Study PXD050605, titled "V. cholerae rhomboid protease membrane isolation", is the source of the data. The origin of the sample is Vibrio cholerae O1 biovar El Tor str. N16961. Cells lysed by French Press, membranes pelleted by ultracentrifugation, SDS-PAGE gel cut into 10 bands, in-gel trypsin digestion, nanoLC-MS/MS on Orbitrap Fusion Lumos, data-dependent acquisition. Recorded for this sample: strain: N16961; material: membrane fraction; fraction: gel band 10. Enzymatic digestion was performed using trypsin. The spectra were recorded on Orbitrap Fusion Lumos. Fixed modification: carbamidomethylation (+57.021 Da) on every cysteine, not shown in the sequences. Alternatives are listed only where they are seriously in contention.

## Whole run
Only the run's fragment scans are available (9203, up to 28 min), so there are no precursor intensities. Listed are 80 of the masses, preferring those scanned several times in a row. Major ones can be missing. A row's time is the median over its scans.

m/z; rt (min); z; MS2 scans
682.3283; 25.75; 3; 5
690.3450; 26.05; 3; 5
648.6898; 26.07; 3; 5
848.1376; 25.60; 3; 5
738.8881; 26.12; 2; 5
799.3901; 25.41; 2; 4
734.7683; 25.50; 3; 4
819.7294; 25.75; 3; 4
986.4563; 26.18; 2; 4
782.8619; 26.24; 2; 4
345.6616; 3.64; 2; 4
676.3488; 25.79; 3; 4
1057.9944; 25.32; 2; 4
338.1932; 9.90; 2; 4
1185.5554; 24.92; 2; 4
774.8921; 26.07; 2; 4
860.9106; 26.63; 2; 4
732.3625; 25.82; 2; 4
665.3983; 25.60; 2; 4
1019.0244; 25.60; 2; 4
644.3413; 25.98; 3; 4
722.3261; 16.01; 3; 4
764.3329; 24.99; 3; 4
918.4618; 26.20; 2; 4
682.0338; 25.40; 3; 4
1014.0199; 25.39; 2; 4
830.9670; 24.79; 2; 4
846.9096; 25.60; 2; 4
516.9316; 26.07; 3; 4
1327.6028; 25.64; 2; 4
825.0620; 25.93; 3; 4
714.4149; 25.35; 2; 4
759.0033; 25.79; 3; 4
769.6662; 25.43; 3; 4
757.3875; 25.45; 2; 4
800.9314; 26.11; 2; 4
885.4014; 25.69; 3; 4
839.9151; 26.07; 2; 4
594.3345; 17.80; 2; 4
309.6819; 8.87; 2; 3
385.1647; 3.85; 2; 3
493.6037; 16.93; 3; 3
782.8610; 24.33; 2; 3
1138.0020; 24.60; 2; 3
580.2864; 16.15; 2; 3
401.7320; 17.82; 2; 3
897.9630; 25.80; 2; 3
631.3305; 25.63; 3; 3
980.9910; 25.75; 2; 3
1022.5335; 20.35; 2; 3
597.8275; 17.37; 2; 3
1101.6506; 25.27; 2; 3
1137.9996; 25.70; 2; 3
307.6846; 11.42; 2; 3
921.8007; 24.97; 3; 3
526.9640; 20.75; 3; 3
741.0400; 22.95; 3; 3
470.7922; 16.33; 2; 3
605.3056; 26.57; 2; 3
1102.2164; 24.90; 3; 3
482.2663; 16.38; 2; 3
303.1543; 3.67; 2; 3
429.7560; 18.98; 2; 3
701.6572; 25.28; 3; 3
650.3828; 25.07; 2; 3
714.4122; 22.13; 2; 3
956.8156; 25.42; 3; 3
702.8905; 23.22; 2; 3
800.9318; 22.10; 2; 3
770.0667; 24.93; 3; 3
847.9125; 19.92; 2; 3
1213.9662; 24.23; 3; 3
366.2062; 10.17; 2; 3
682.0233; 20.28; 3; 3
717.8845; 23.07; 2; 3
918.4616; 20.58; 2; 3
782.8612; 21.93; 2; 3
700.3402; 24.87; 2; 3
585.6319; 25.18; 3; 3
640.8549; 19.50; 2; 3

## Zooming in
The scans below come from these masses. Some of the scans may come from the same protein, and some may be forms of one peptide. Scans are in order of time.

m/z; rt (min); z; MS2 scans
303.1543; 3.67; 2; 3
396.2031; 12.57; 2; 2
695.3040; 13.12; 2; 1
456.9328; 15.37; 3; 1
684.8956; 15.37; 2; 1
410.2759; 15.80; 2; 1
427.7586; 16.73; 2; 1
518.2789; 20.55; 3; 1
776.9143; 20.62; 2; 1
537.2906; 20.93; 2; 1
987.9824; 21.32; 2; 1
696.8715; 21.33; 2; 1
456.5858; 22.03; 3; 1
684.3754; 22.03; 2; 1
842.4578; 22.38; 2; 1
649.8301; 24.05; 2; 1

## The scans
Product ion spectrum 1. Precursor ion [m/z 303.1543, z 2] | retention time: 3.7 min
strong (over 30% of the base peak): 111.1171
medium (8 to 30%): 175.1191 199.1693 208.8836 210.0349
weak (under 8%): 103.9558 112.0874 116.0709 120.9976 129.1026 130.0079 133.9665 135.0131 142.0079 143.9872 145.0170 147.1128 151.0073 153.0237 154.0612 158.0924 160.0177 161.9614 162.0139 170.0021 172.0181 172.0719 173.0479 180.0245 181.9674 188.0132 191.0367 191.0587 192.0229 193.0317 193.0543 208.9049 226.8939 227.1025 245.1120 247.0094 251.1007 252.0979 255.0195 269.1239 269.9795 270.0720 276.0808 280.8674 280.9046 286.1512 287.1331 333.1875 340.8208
Peak annotations: no ion series assigned
Leading candidate: no confident match

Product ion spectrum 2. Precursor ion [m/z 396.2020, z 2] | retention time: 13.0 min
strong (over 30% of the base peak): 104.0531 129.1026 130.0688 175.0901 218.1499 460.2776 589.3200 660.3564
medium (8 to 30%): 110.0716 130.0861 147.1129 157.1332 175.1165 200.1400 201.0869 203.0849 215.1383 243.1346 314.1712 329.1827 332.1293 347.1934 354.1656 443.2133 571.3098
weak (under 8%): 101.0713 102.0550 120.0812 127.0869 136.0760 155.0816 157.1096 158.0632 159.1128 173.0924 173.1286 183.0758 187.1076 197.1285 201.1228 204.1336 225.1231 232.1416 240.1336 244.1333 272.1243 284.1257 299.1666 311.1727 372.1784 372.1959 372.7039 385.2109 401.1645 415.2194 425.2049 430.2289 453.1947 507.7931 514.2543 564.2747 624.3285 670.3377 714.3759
Peak annotations: y1 = 147.1129, y2 = 218.1499, y3 = 347.1934, y4 = 460.2776, y5 = 589.3200, y6 = 660.3564, b2 = 203.0849, b3 = 332.1293, y1-H2O = 129.1026, y1-NH3 = 130.0861, y2-H2O = 200.1400, y2-NH3 = 201.1228, y3-H2O = 329.1827, y5-H2O = 571.3098, a2 = 175.0901, AE-CO internal = 173.0924, AE-H2O internal = 183.0758, AE internal = 201.0869, EL-CO internal = 215.1383, EL-H2O internal = 225.1231, EL internal = 243.1346, AEL internal = 314.1712, ELE-H2O internal = 354.1656, ELE internal = 372.1784, AELE internal = 443.2133, immonium E = 102.0550, immonium M = 104.0531
Leading candidate: MAELEAK, probability 0.99
From: Ubiquinone biosynthesis accessory factor UbiK (ubiK, Q9KVI3)

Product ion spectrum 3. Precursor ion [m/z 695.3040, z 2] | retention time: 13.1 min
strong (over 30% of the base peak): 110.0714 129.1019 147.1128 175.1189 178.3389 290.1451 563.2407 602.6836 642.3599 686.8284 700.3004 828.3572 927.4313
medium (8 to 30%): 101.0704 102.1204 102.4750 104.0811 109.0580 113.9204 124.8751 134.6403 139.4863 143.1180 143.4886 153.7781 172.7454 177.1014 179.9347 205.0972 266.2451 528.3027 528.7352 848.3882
Peak annotations: y1 = 175.1189, y2 = 290.1451, y5 = 563.2407, y6 = 700.3004, y7 = 828.3572, y8 = 927.4313, y9^2+ = 528.7352, b2 = 205.0972, a2 = 177.1014, immonium Q = 101.0704, immonium H = 110.0714
Leading candidate: GFEEVQHGTDDR, probability 0.99
From: Biosynthetic arginine decarboxylase (speA, Q9KLD1)

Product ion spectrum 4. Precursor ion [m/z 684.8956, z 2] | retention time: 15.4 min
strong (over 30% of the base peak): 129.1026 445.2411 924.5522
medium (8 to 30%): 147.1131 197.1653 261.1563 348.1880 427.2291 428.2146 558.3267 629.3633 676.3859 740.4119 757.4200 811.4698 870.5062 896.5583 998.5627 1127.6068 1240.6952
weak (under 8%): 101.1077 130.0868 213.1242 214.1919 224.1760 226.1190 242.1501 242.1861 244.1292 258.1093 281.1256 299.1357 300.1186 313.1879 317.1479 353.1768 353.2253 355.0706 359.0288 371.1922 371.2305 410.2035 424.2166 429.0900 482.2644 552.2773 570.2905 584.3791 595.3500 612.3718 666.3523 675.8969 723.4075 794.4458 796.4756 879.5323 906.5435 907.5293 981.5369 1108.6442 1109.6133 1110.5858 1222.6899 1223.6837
Peak annotations: y1 = 147.1131, y2 = 261.1563, y3 = 348.1880, y4 = 445.2411, y5 = 558.3267, y6 = 629.3633, y7 = 757.4200, y8 = 870.5062, y9 = 998.5627, y10 = 1127.6068, y11 = 1240.6952, b2 = 242.1861, b3 = 371.2305, b5 = 612.3718, b7 = 811.4698, b8 = 924.5522, b10 = 1108.6442, b11 = 1222.6899, y1-H2O = 129.1026, y1-NH3 = 130.0868, y2-NH3 = 244.1292, y4-H2O = 427.2291, y4-NH3 = 428.2146, y9-NH3 = 981.5369, y10-NH3 = 1110.5858, b2-H2O = 224.1760, b4-NH3 = 482.2644, b5-NH3 = 595.3500, b6-NH3 = 723.4075, b7-NH3 = 794.4458, b8-H2O = 906.5435, b8-NH3 = 907.5293, a1 = 101.1077, a2 = 214.1919, a5 = 584.3791, a8 = 896.5583, precursor-H2O^2+ = 675.8969, precursor-NH3^2+ = 676.3859, QL internal = 242.1501, EQ internal = 258.1093, PSN-H2O internal = 281.1256, PSN internal = 299.1357, LQA internal = 313.1879, IEQ internal = 371.1922, b11 isotope = 1223.6837
Leading candidate: KIEQLQALPSNK, probability 0.99
From: Acyl-CoA synthetase (VC_A0139, Q9KN27)

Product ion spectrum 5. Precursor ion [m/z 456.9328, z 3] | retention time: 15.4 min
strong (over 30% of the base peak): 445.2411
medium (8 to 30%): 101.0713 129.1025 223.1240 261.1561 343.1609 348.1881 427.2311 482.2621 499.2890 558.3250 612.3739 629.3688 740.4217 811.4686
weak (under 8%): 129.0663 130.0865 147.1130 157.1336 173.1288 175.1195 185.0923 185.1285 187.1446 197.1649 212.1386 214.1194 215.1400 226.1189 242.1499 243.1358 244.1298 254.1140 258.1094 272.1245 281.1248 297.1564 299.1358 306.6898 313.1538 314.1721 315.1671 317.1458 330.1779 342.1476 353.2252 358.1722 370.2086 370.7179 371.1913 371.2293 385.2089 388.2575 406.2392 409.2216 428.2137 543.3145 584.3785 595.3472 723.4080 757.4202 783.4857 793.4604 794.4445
Same neutral mass as scan 4, at another charge and at about the same time. Recurring here: that scan's b7, y1, y2, y3, y4, y5, y6 and y7.
Peak annotations: y1 = 147.1130, y2 = 261.1561, y3 = 348.1881, y4 = 445.2411, y4^2+ = 223.1240, y5 = 558.3250, y6 = 629.3688, y7 = 757.4202, b3 = 371.2293, b4 = 499.2890, b5 = 612.3739, b5^2+ = 306.6898, b6^2+ = 370.7179, b7 = 811.4686, b7^2+ = 406.2392, y1-H2O = 129.1025, y1-NH3 = 130.0865, y2-NH3 = 244.1298, y3-H2O = 330.1779, y4-H2O = 427.2311, y4-NH3 = 428.2137, y4-H2O^2+ = 214.1194, y7-H2O^2+ = 370.2086, b4-NH3 = 482.2621, b5-NH3 = 595.3472, b6-NH3 = 723.4080, b7-H2O = 793.4604, b7-NH3 = 794.4445, a5 = 584.3785, AL-CO internal = 157.1336, PS internal = 185.0923, AL internal = 185.1285, IE-CO internal = 215.1400, QL internal = 242.1499, IE internal = 243.1358, EQ internal = 258.1094, PSN-H2O internal = 281.1248, PSN internal = 299.1358, IEQ internal = 371.1913, immonium Q = 101.0713
Leading candidate: KIEQLQALPSNK, probability 0.99
From: Acyl-CoA synthetase (VC_A0139, Q9KN27)

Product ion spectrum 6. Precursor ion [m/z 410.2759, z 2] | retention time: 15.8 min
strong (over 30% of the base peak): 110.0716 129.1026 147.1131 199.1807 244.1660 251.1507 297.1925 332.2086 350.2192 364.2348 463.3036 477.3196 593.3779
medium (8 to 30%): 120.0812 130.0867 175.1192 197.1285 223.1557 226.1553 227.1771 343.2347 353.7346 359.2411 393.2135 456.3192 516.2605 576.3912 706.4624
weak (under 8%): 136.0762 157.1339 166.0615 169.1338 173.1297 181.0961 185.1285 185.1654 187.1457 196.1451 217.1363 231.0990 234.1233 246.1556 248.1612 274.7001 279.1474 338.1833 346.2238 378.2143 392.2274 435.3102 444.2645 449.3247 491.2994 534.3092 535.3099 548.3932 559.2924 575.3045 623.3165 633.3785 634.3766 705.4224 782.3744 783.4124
Peak annotations: y1 = 147.1131, y2 = 244.1660, y3 = 343.2347, y4 = 456.3192, y5 = 593.3779, y5^2+ = 297.1925, y6 = 706.4624, y6^2+ = 353.7346, b2 = 227.1771, b3 = 364.2348, b4 = 477.3196, b5 = 576.3912, y1-H2O = 129.1026, y1-NH3 = 130.0867, y2-H2O = 226.1553, b3-H2O = 346.2238, a2 = 199.1807, a4 = 449.3247, a5 = 548.3932, VP-CO internal = 169.1338, VP internal = 197.1285, LH-CO internal = 223.1557, LH internal = 251.1507, HLV internal = 350.2192, LHLV internal = 463.3036, immonium H = 110.0716
Leading candidate: ILHLVPK, probability 0.99
From: Twitching motility protein PilT (VC_0463, Q9KUQ2)

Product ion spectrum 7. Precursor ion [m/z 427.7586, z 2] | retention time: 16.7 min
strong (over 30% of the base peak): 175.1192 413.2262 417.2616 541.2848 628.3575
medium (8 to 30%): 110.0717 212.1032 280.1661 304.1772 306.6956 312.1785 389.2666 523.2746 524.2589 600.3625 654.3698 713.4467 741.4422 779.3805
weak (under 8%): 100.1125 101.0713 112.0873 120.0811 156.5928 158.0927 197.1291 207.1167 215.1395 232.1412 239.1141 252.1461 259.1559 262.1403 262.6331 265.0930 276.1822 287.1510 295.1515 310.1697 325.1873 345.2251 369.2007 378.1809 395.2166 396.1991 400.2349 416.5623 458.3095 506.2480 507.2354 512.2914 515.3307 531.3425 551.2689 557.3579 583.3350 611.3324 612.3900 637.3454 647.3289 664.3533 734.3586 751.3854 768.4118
Peak annotations: y1 = 175.1192, y4 = 458.3095, y5 = 515.3307, y6 = 612.3900, y6^2+ = 306.6956, y1-NH3 = 158.0927, a2 = 215.1395, immonium R-NH3 = 112.0873
Leading candidate: ELPGAVIR, probability 0.90
From: Twitching motility protein PilT (VC_0463, Q9KUQ2)
Probably co-isolated: RFLPNLQTHR/3 at m/z 427.91, with b2 = 304.1772, y2 = 312.1785, y3 = 413.2262, b3 = 417.2616, y4 = 541.2848, b5 = 628.3575, y5 = 654.3698, b6 = 741.4422, y6 = 768.4118

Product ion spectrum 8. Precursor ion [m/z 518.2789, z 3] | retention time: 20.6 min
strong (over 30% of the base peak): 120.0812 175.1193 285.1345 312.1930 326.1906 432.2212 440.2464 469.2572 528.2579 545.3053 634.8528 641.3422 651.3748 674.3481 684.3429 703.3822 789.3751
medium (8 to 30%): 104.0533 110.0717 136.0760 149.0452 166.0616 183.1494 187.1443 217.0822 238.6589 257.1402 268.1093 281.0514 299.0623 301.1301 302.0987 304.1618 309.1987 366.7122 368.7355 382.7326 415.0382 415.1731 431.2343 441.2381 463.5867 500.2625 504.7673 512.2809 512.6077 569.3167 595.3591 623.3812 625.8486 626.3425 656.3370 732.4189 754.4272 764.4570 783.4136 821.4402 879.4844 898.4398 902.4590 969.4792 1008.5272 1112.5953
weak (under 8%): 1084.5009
Peak annotations: y1 = 175.1193, y2 = 304.1618, y3 = 432.2212, y4 = 545.3053, y5 = 674.3481, y6 = 789.3751, y7 = 902.4590, y9 = 1112.5953, y10^2+ = 634.8528, y11^2+ = 703.3822, y11^3+ = 469.2572, b2 = 285.1345, b3 = 441.2381, b5 = 651.3748, b5^2+ = 326.1906, b6 = 764.4570, b6^2+ = 382.7326, b7 = 879.4844, b7^2+ = 440.2464, b8 = 1008.5272, b8^2+ = 504.7673, y5-H2O = 656.3370, y10-H2O^2+ = 625.8486, y10-NH3^2+ = 626.3425, a2 = 257.1402, a5 = 623.3812, precursor-H2O^3+ = 512.2809, precursor-NH3^3+ = 512.6077, immonium H = 110.0717, immonium F = 120.0812
Leading candidate: FHRPILDELQER, probability 0.99
From: Biosynthetic arginine decarboxylase (speA, Q9KLD1)

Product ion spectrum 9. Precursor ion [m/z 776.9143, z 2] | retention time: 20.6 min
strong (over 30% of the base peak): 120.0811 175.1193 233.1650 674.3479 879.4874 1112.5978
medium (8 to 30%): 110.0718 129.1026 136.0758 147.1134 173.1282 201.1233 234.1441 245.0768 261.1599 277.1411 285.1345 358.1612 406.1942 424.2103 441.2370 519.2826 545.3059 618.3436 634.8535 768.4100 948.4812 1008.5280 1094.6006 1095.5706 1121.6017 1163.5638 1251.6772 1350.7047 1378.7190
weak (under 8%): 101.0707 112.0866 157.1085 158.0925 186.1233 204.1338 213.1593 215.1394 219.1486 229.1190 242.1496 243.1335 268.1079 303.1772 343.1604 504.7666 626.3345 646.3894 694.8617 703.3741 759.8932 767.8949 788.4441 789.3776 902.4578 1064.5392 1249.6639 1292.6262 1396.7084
The same neutral mass as scan 8, in a different charge state and at about the same time. Shared peaks include that scan's y1, y4, y5, y6, y7, y9, y10^2+ and y11^2+.
Peak annotations: y1 = 175.1193, y4 = 545.3059, y5 = 674.3479, y6 = 789.3776, y7 = 902.4578, y9 = 1112.5978, y10^2+ = 634.8535, y11^2+ = 703.3741, b2 = 285.1345, b3 = 441.2370, b7 = 879.4874, b8 = 1008.5280, b8^2+ = 504.7666, b9 = 1121.6017, b10 = 1249.6639, b11 = 1378.7190, y1-H2O = 157.1085, y1-NH3 = 158.0925, y9-H2O = 1094.6006, y9-NH3 = 1095.5706, y10-NH3 = 1251.6772, y10-NH3^2+ = 626.3345, y11-NH3^2+ = 694.8617, b3-NH3 = 424.2103, precursor-NH3^2+ = 768.4100, LD-CO internal = 201.1233, EL-CO internal = 215.1394, LD internal = 229.1190, LQ internal = 242.1496, EL internal = 243.1335, DE internal = 245.0768, LDE internal = 358.1612, immonium Q = 101.0707, immonium H = 110.0718, immonium R-NH3 = 112.0866, immonium F = 120.0811
Leading candidate: FHRPILDELQER, probability 0.99
From: Biosynthetic arginine decarboxylase (speA, Q9KLD1)

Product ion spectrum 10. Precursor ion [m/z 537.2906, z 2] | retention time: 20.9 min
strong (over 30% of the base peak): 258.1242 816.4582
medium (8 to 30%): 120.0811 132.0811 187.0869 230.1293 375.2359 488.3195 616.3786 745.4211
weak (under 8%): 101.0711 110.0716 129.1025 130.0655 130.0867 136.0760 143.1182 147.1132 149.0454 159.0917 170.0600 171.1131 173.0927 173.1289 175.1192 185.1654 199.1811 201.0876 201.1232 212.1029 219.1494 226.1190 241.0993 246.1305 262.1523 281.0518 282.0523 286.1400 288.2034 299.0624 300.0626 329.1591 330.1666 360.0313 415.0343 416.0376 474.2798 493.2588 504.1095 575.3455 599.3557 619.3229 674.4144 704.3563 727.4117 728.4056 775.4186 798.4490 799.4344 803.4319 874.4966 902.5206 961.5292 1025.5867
Peak annotations: y1 = 175.1192, y2 = 288.2034, y3 = 375.2359, y4 = 488.3195, y5 = 616.3786, y6 = 745.4211, y7 = 816.4582, b2 = 258.1242, b3 = 329.1591, y5-NH3 = 599.3557, y6-H2O = 727.4117, y7-H2O = 798.4490, y7-NH3 = 799.4344, y8-NH3^2+ = 493.2588, a2 = 230.1293, AE-CO internal = 173.0927, LS-CO internal = 173.1289, AE internal = 201.0876, LS internal = 201.1232, immonium Q = 101.0711, immonium W = 159.0917
Leading candidate: AWAEQLSLR, probability 0.99
From: Biosynthetic arginine decarboxylase (speA, Q9KLD1)

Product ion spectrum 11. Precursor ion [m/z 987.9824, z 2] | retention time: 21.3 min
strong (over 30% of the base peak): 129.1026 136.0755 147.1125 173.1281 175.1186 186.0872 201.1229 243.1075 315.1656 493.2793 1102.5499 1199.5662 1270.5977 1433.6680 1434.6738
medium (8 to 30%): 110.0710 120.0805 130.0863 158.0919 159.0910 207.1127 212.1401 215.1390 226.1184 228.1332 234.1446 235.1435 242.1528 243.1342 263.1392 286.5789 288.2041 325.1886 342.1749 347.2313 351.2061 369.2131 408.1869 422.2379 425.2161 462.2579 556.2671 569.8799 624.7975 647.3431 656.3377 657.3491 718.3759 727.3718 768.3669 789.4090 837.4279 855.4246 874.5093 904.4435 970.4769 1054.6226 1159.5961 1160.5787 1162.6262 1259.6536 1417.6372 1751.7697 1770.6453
Peak annotations: y1 = 147.1125, y3 = 351.2061, y4 = 422.2379, y5 = 493.2793, y6 = 656.3377, y7 = 727.3718, y8 = 855.4246, y11 = 1199.5662, y12 = 1270.5977, y13 = 1433.6680, b2 = 201.1229, b3 = 315.1656, y1-H2O = 129.1026, y1-NH3 = 130.0863, b5-H2O = 425.2161, a2 = 173.1281, AGV internal = 228.1332, NAG internal = 243.1075, NAGV internal = 342.1749, immonium F = 120.0805, immonium Y = 136.0755, y13 isotope = 1434.6738
Leading candidate: SINAGVYASQEQAYAAGFK, probability 0.99
From: Acyl-CoA synthetase (VC_A0139, Q9KN27)

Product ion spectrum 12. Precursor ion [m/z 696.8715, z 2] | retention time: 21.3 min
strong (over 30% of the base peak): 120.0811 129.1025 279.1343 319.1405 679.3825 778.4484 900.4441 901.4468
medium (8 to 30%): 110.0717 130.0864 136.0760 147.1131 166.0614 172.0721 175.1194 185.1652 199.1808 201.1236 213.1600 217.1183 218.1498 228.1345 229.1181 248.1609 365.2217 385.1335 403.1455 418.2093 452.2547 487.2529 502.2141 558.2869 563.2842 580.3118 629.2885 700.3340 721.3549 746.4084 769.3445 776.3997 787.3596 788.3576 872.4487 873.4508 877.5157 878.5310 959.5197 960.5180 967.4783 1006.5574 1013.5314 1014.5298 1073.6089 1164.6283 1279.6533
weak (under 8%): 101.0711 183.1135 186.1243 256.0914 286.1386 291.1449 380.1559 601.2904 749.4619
Peak annotations: y1 = 147.1131, y2 = 218.1498, y3 = 365.2217, y4 = 452.2547, y5 = 580.3118, y6 = 679.3825, y7 = 778.4484, y8 = 877.5157, y9 = 1006.5574, y11 = 1164.6283, y12 = 1279.6533, b2 = 229.1181, b3 = 286.1386, y1-H2O = 129.1025, y1-NH3 = 130.0864, y5-NH3 = 563.2842, a2 = 201.1236, DGTE internal = 403.1455, immonium Q = 101.0711, immonium F = 120.0811
Leading candidate: IDGTEVVVQSFAK, probability 0.99
From: Acyl-CoA synthetase (VC_A0139, Q9KN27)

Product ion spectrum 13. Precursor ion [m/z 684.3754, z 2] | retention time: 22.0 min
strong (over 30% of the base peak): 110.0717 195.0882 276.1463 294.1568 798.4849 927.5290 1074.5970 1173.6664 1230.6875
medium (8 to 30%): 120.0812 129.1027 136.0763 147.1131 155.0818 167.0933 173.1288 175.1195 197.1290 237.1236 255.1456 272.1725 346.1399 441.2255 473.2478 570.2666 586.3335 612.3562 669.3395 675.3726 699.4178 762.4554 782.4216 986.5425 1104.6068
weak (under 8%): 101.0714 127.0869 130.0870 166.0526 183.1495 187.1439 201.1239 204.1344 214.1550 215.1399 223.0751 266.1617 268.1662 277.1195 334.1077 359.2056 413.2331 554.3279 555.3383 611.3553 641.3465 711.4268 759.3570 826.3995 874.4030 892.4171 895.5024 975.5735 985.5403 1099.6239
Peak annotations: y1 = 175.1195, y2 = 272.1725, y3 = 359.2056, y4 = 473.2478, y5 = 586.3335, y6 = 699.4178, y7 = 798.4849, y8 = 927.5290, y9 = 1074.5970, y10 = 1173.6664, y11 = 1230.6875, b2 = 195.0882, b3 = 294.1568, b4 = 441.2255, b5 = 570.2666, b6 = 669.3395, b7 = 782.4216, b8 = 895.5024, y2-NH3 = 255.1456, b3-H2O = 276.1463, a2 = 167.0933, a3 = 266.1617, a4 = 413.2331, a6 = 641.3465, precursor-H2O^2+ = 675.3726, FE internal = 277.1195, immonium H = 110.0717, immonium F = 120.0812
Leading candidate: HGVFEVLLNSPR, probability 0.99
From: Twitching motility protein PilT (VC_0463, Q9KUQ2)

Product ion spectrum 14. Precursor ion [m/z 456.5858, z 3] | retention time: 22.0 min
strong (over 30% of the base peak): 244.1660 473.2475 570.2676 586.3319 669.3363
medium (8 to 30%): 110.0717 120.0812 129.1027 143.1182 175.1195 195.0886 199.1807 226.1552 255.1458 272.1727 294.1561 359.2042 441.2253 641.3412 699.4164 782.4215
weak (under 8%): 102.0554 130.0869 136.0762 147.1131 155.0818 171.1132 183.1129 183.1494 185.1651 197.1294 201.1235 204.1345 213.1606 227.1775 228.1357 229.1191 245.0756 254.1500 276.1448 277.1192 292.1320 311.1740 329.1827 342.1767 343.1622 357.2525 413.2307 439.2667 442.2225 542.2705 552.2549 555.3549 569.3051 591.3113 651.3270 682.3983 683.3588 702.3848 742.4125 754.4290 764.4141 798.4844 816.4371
The same neutral mass as scan 13, at another charge and at about the same time. The peaks in common include scan 13's b7, y1, y2, y3, y4, y5, y6 and y7.
Peak annotations: y1 = 175.1195, y2 = 272.1727, y3 = 359.2042, y4 = 473.2475, y5 = 586.3319, y6 = 699.4164, y7 = 798.4844, b2 = 195.0886, b3 = 294.1561, b4 = 441.2253, b5 = 570.2676, b6 = 669.3363, b7 = 782.4215, y2-NH3 = 255.1458, y3-NH3 = 342.1767, y5-NH3 = 569.3051, b3-H2O = 276.1448, b5-H2O = 552.2549, b6-H2O = 651.3270, b7-H2O = 764.4141, a4 = 413.2307, a5 = 542.2705, a6 = 641.3412, a7 = 754.4290, VL-CO internal = 185.1651, LL-CO internal = 199.1807, EV-CO internal = 201.1235, VL internal = 213.1606, LL internal = 227.1775, LN internal = 228.1357, EV internal = 229.1191, FE internal = 277.1192, immonium E = 102.0554, immonium H = 110.0717, immonium F = 120.0812
Leading candidate: HGVFEVLLNSPR, probability 0.99
From: Twitching motility protein PilT (VC_0463, Q9KUQ2)

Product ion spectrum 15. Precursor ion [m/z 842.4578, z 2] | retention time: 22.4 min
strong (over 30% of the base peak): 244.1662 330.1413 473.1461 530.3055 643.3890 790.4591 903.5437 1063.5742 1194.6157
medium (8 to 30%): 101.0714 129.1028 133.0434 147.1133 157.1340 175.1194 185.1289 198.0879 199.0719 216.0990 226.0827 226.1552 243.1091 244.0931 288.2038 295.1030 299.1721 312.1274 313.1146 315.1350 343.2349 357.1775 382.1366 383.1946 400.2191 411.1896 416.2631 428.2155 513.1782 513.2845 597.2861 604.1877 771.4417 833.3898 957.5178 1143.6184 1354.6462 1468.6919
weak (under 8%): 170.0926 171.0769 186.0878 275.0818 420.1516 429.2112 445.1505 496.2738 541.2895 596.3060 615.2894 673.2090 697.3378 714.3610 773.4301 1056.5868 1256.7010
Peak annotations: y1 = 147.1133, y2 = 244.1662, y3 = 343.2349, y7 = 771.4417, y8 = 957.5178, y9 = 1056.5868, y10 = 1143.6184, y11 = 1256.7010, b2 = 185.1289, b3 = 299.1721, b4 = 428.2155, y1-H2O = 129.1028, y2-H2O = 226.1552, b4-NH3 = 411.1896, a2 = 157.1340, a4 = 400.2191, QNS internal = 330.1413, NEL internal = 357.1775, QNSV internal = 429.2112, immonium Q = 101.0714
Leading candidate: LANELSVWQNSVVPK, probability 0.99
From: Acyl-CoA synthetase (VC_A0139, Q9KN27)

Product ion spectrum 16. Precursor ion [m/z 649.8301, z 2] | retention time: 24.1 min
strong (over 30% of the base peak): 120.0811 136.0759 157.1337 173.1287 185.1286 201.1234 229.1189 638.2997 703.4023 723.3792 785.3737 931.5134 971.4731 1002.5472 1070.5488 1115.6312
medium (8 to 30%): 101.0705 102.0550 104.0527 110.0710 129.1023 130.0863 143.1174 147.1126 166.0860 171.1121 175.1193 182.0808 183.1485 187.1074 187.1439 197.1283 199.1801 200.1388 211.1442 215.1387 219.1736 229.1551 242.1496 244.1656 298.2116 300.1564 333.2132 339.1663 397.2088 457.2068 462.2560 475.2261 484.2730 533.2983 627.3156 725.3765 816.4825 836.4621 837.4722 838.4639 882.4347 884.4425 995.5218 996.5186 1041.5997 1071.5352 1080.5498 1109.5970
Peak annotations: y1 = 175.1193, y4 = 638.2997, y5 = 785.3737, y6 = 884.4425, y7 = 971.4731, y8 = 1070.5488, b2 = 229.1189, b4-H2O = 397.2088, a2 = 201.1234, immonium F = 120.0811, immonium Y = 136.0759
Leading candidate: DIVSVFYNWR, probability 0.99
From: Lipopolysaccharide/O-antigen transport protein (VC_0246, Q9KVA3)
Probably co-isolated: AILADLGIAESVK/2 at m/z 650.38, with y1 = 147.1126, b2 = 185.1286, b3 = 298.2116, y3 = 333.2132, y4 = 462.2560, y7 = 703.4023, y8 = 816.4825, y9 = 931.5134, y10 = 1002.5472, y11 = 1115.6312

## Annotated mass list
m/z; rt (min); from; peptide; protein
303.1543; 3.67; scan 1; not assigned; -
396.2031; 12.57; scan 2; MAELEAK; ubiK
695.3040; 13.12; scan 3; GFEEVQHGTDDR; speA
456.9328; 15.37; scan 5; KIEQLQALPSNK; Acyl-CoA synthetase (Q9KN27)
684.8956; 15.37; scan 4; KIEQLQALPSNK; Acyl-CoA synthetase (Q9KN27)
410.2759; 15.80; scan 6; ILHLVPK; Twitching motility protein PilT (Q9KUQ2)
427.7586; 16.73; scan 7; ELPGAVIR; Twitching motility protein PilT (Q9KUQ2)
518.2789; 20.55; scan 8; FHRPILDELQER; speA
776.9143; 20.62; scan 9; FHRPILDELQER; speA
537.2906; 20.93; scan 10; AWAEQLSLR; speA
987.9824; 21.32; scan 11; SINAGVYASQEQAYAAGFK; Acyl-CoA synthetase (Q9KN27)
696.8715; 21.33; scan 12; IDGTEVVVQSFAK; Acyl-CoA synthetase (Q9KN27)
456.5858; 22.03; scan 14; HGVFEVLLNSPR; Twitching motility protein PilT (Q9KUQ2)
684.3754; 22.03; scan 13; HGVFEVLLNSPR; Twitching motility protein PilT (Q9KUQ2)
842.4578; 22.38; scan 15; LANELSVWQNSVVPK; Acyl-CoA synthetase (Q9KN27)
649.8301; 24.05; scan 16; DIVSVFYNWR; Lipopolysaccharide/O-antigen transport protein (Q9KVA3)

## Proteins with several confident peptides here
- Scans 3, 8, 9 and 10: 3 peptides of Biosynthetic arginine decarboxylase (speA, Q9KLD1). These scans cover residues 387-398, 429-437 and 452-463 of its 640 residues.
- Scans 4, 5, 11, 12 and 15: 4 peptides of Acyl-CoA synthetase (VC_A0139, Q9KN27). These scans cover residues 29-74 and 78-90 of its 115 residues.
- Scans 6, 7, 13 and 14: 3 peptides of Twitching motility protein PilT (VC_0463, Q9KUQ2). These scans cover residues 88-95, 238-244 and 276-287 of its 368 residues.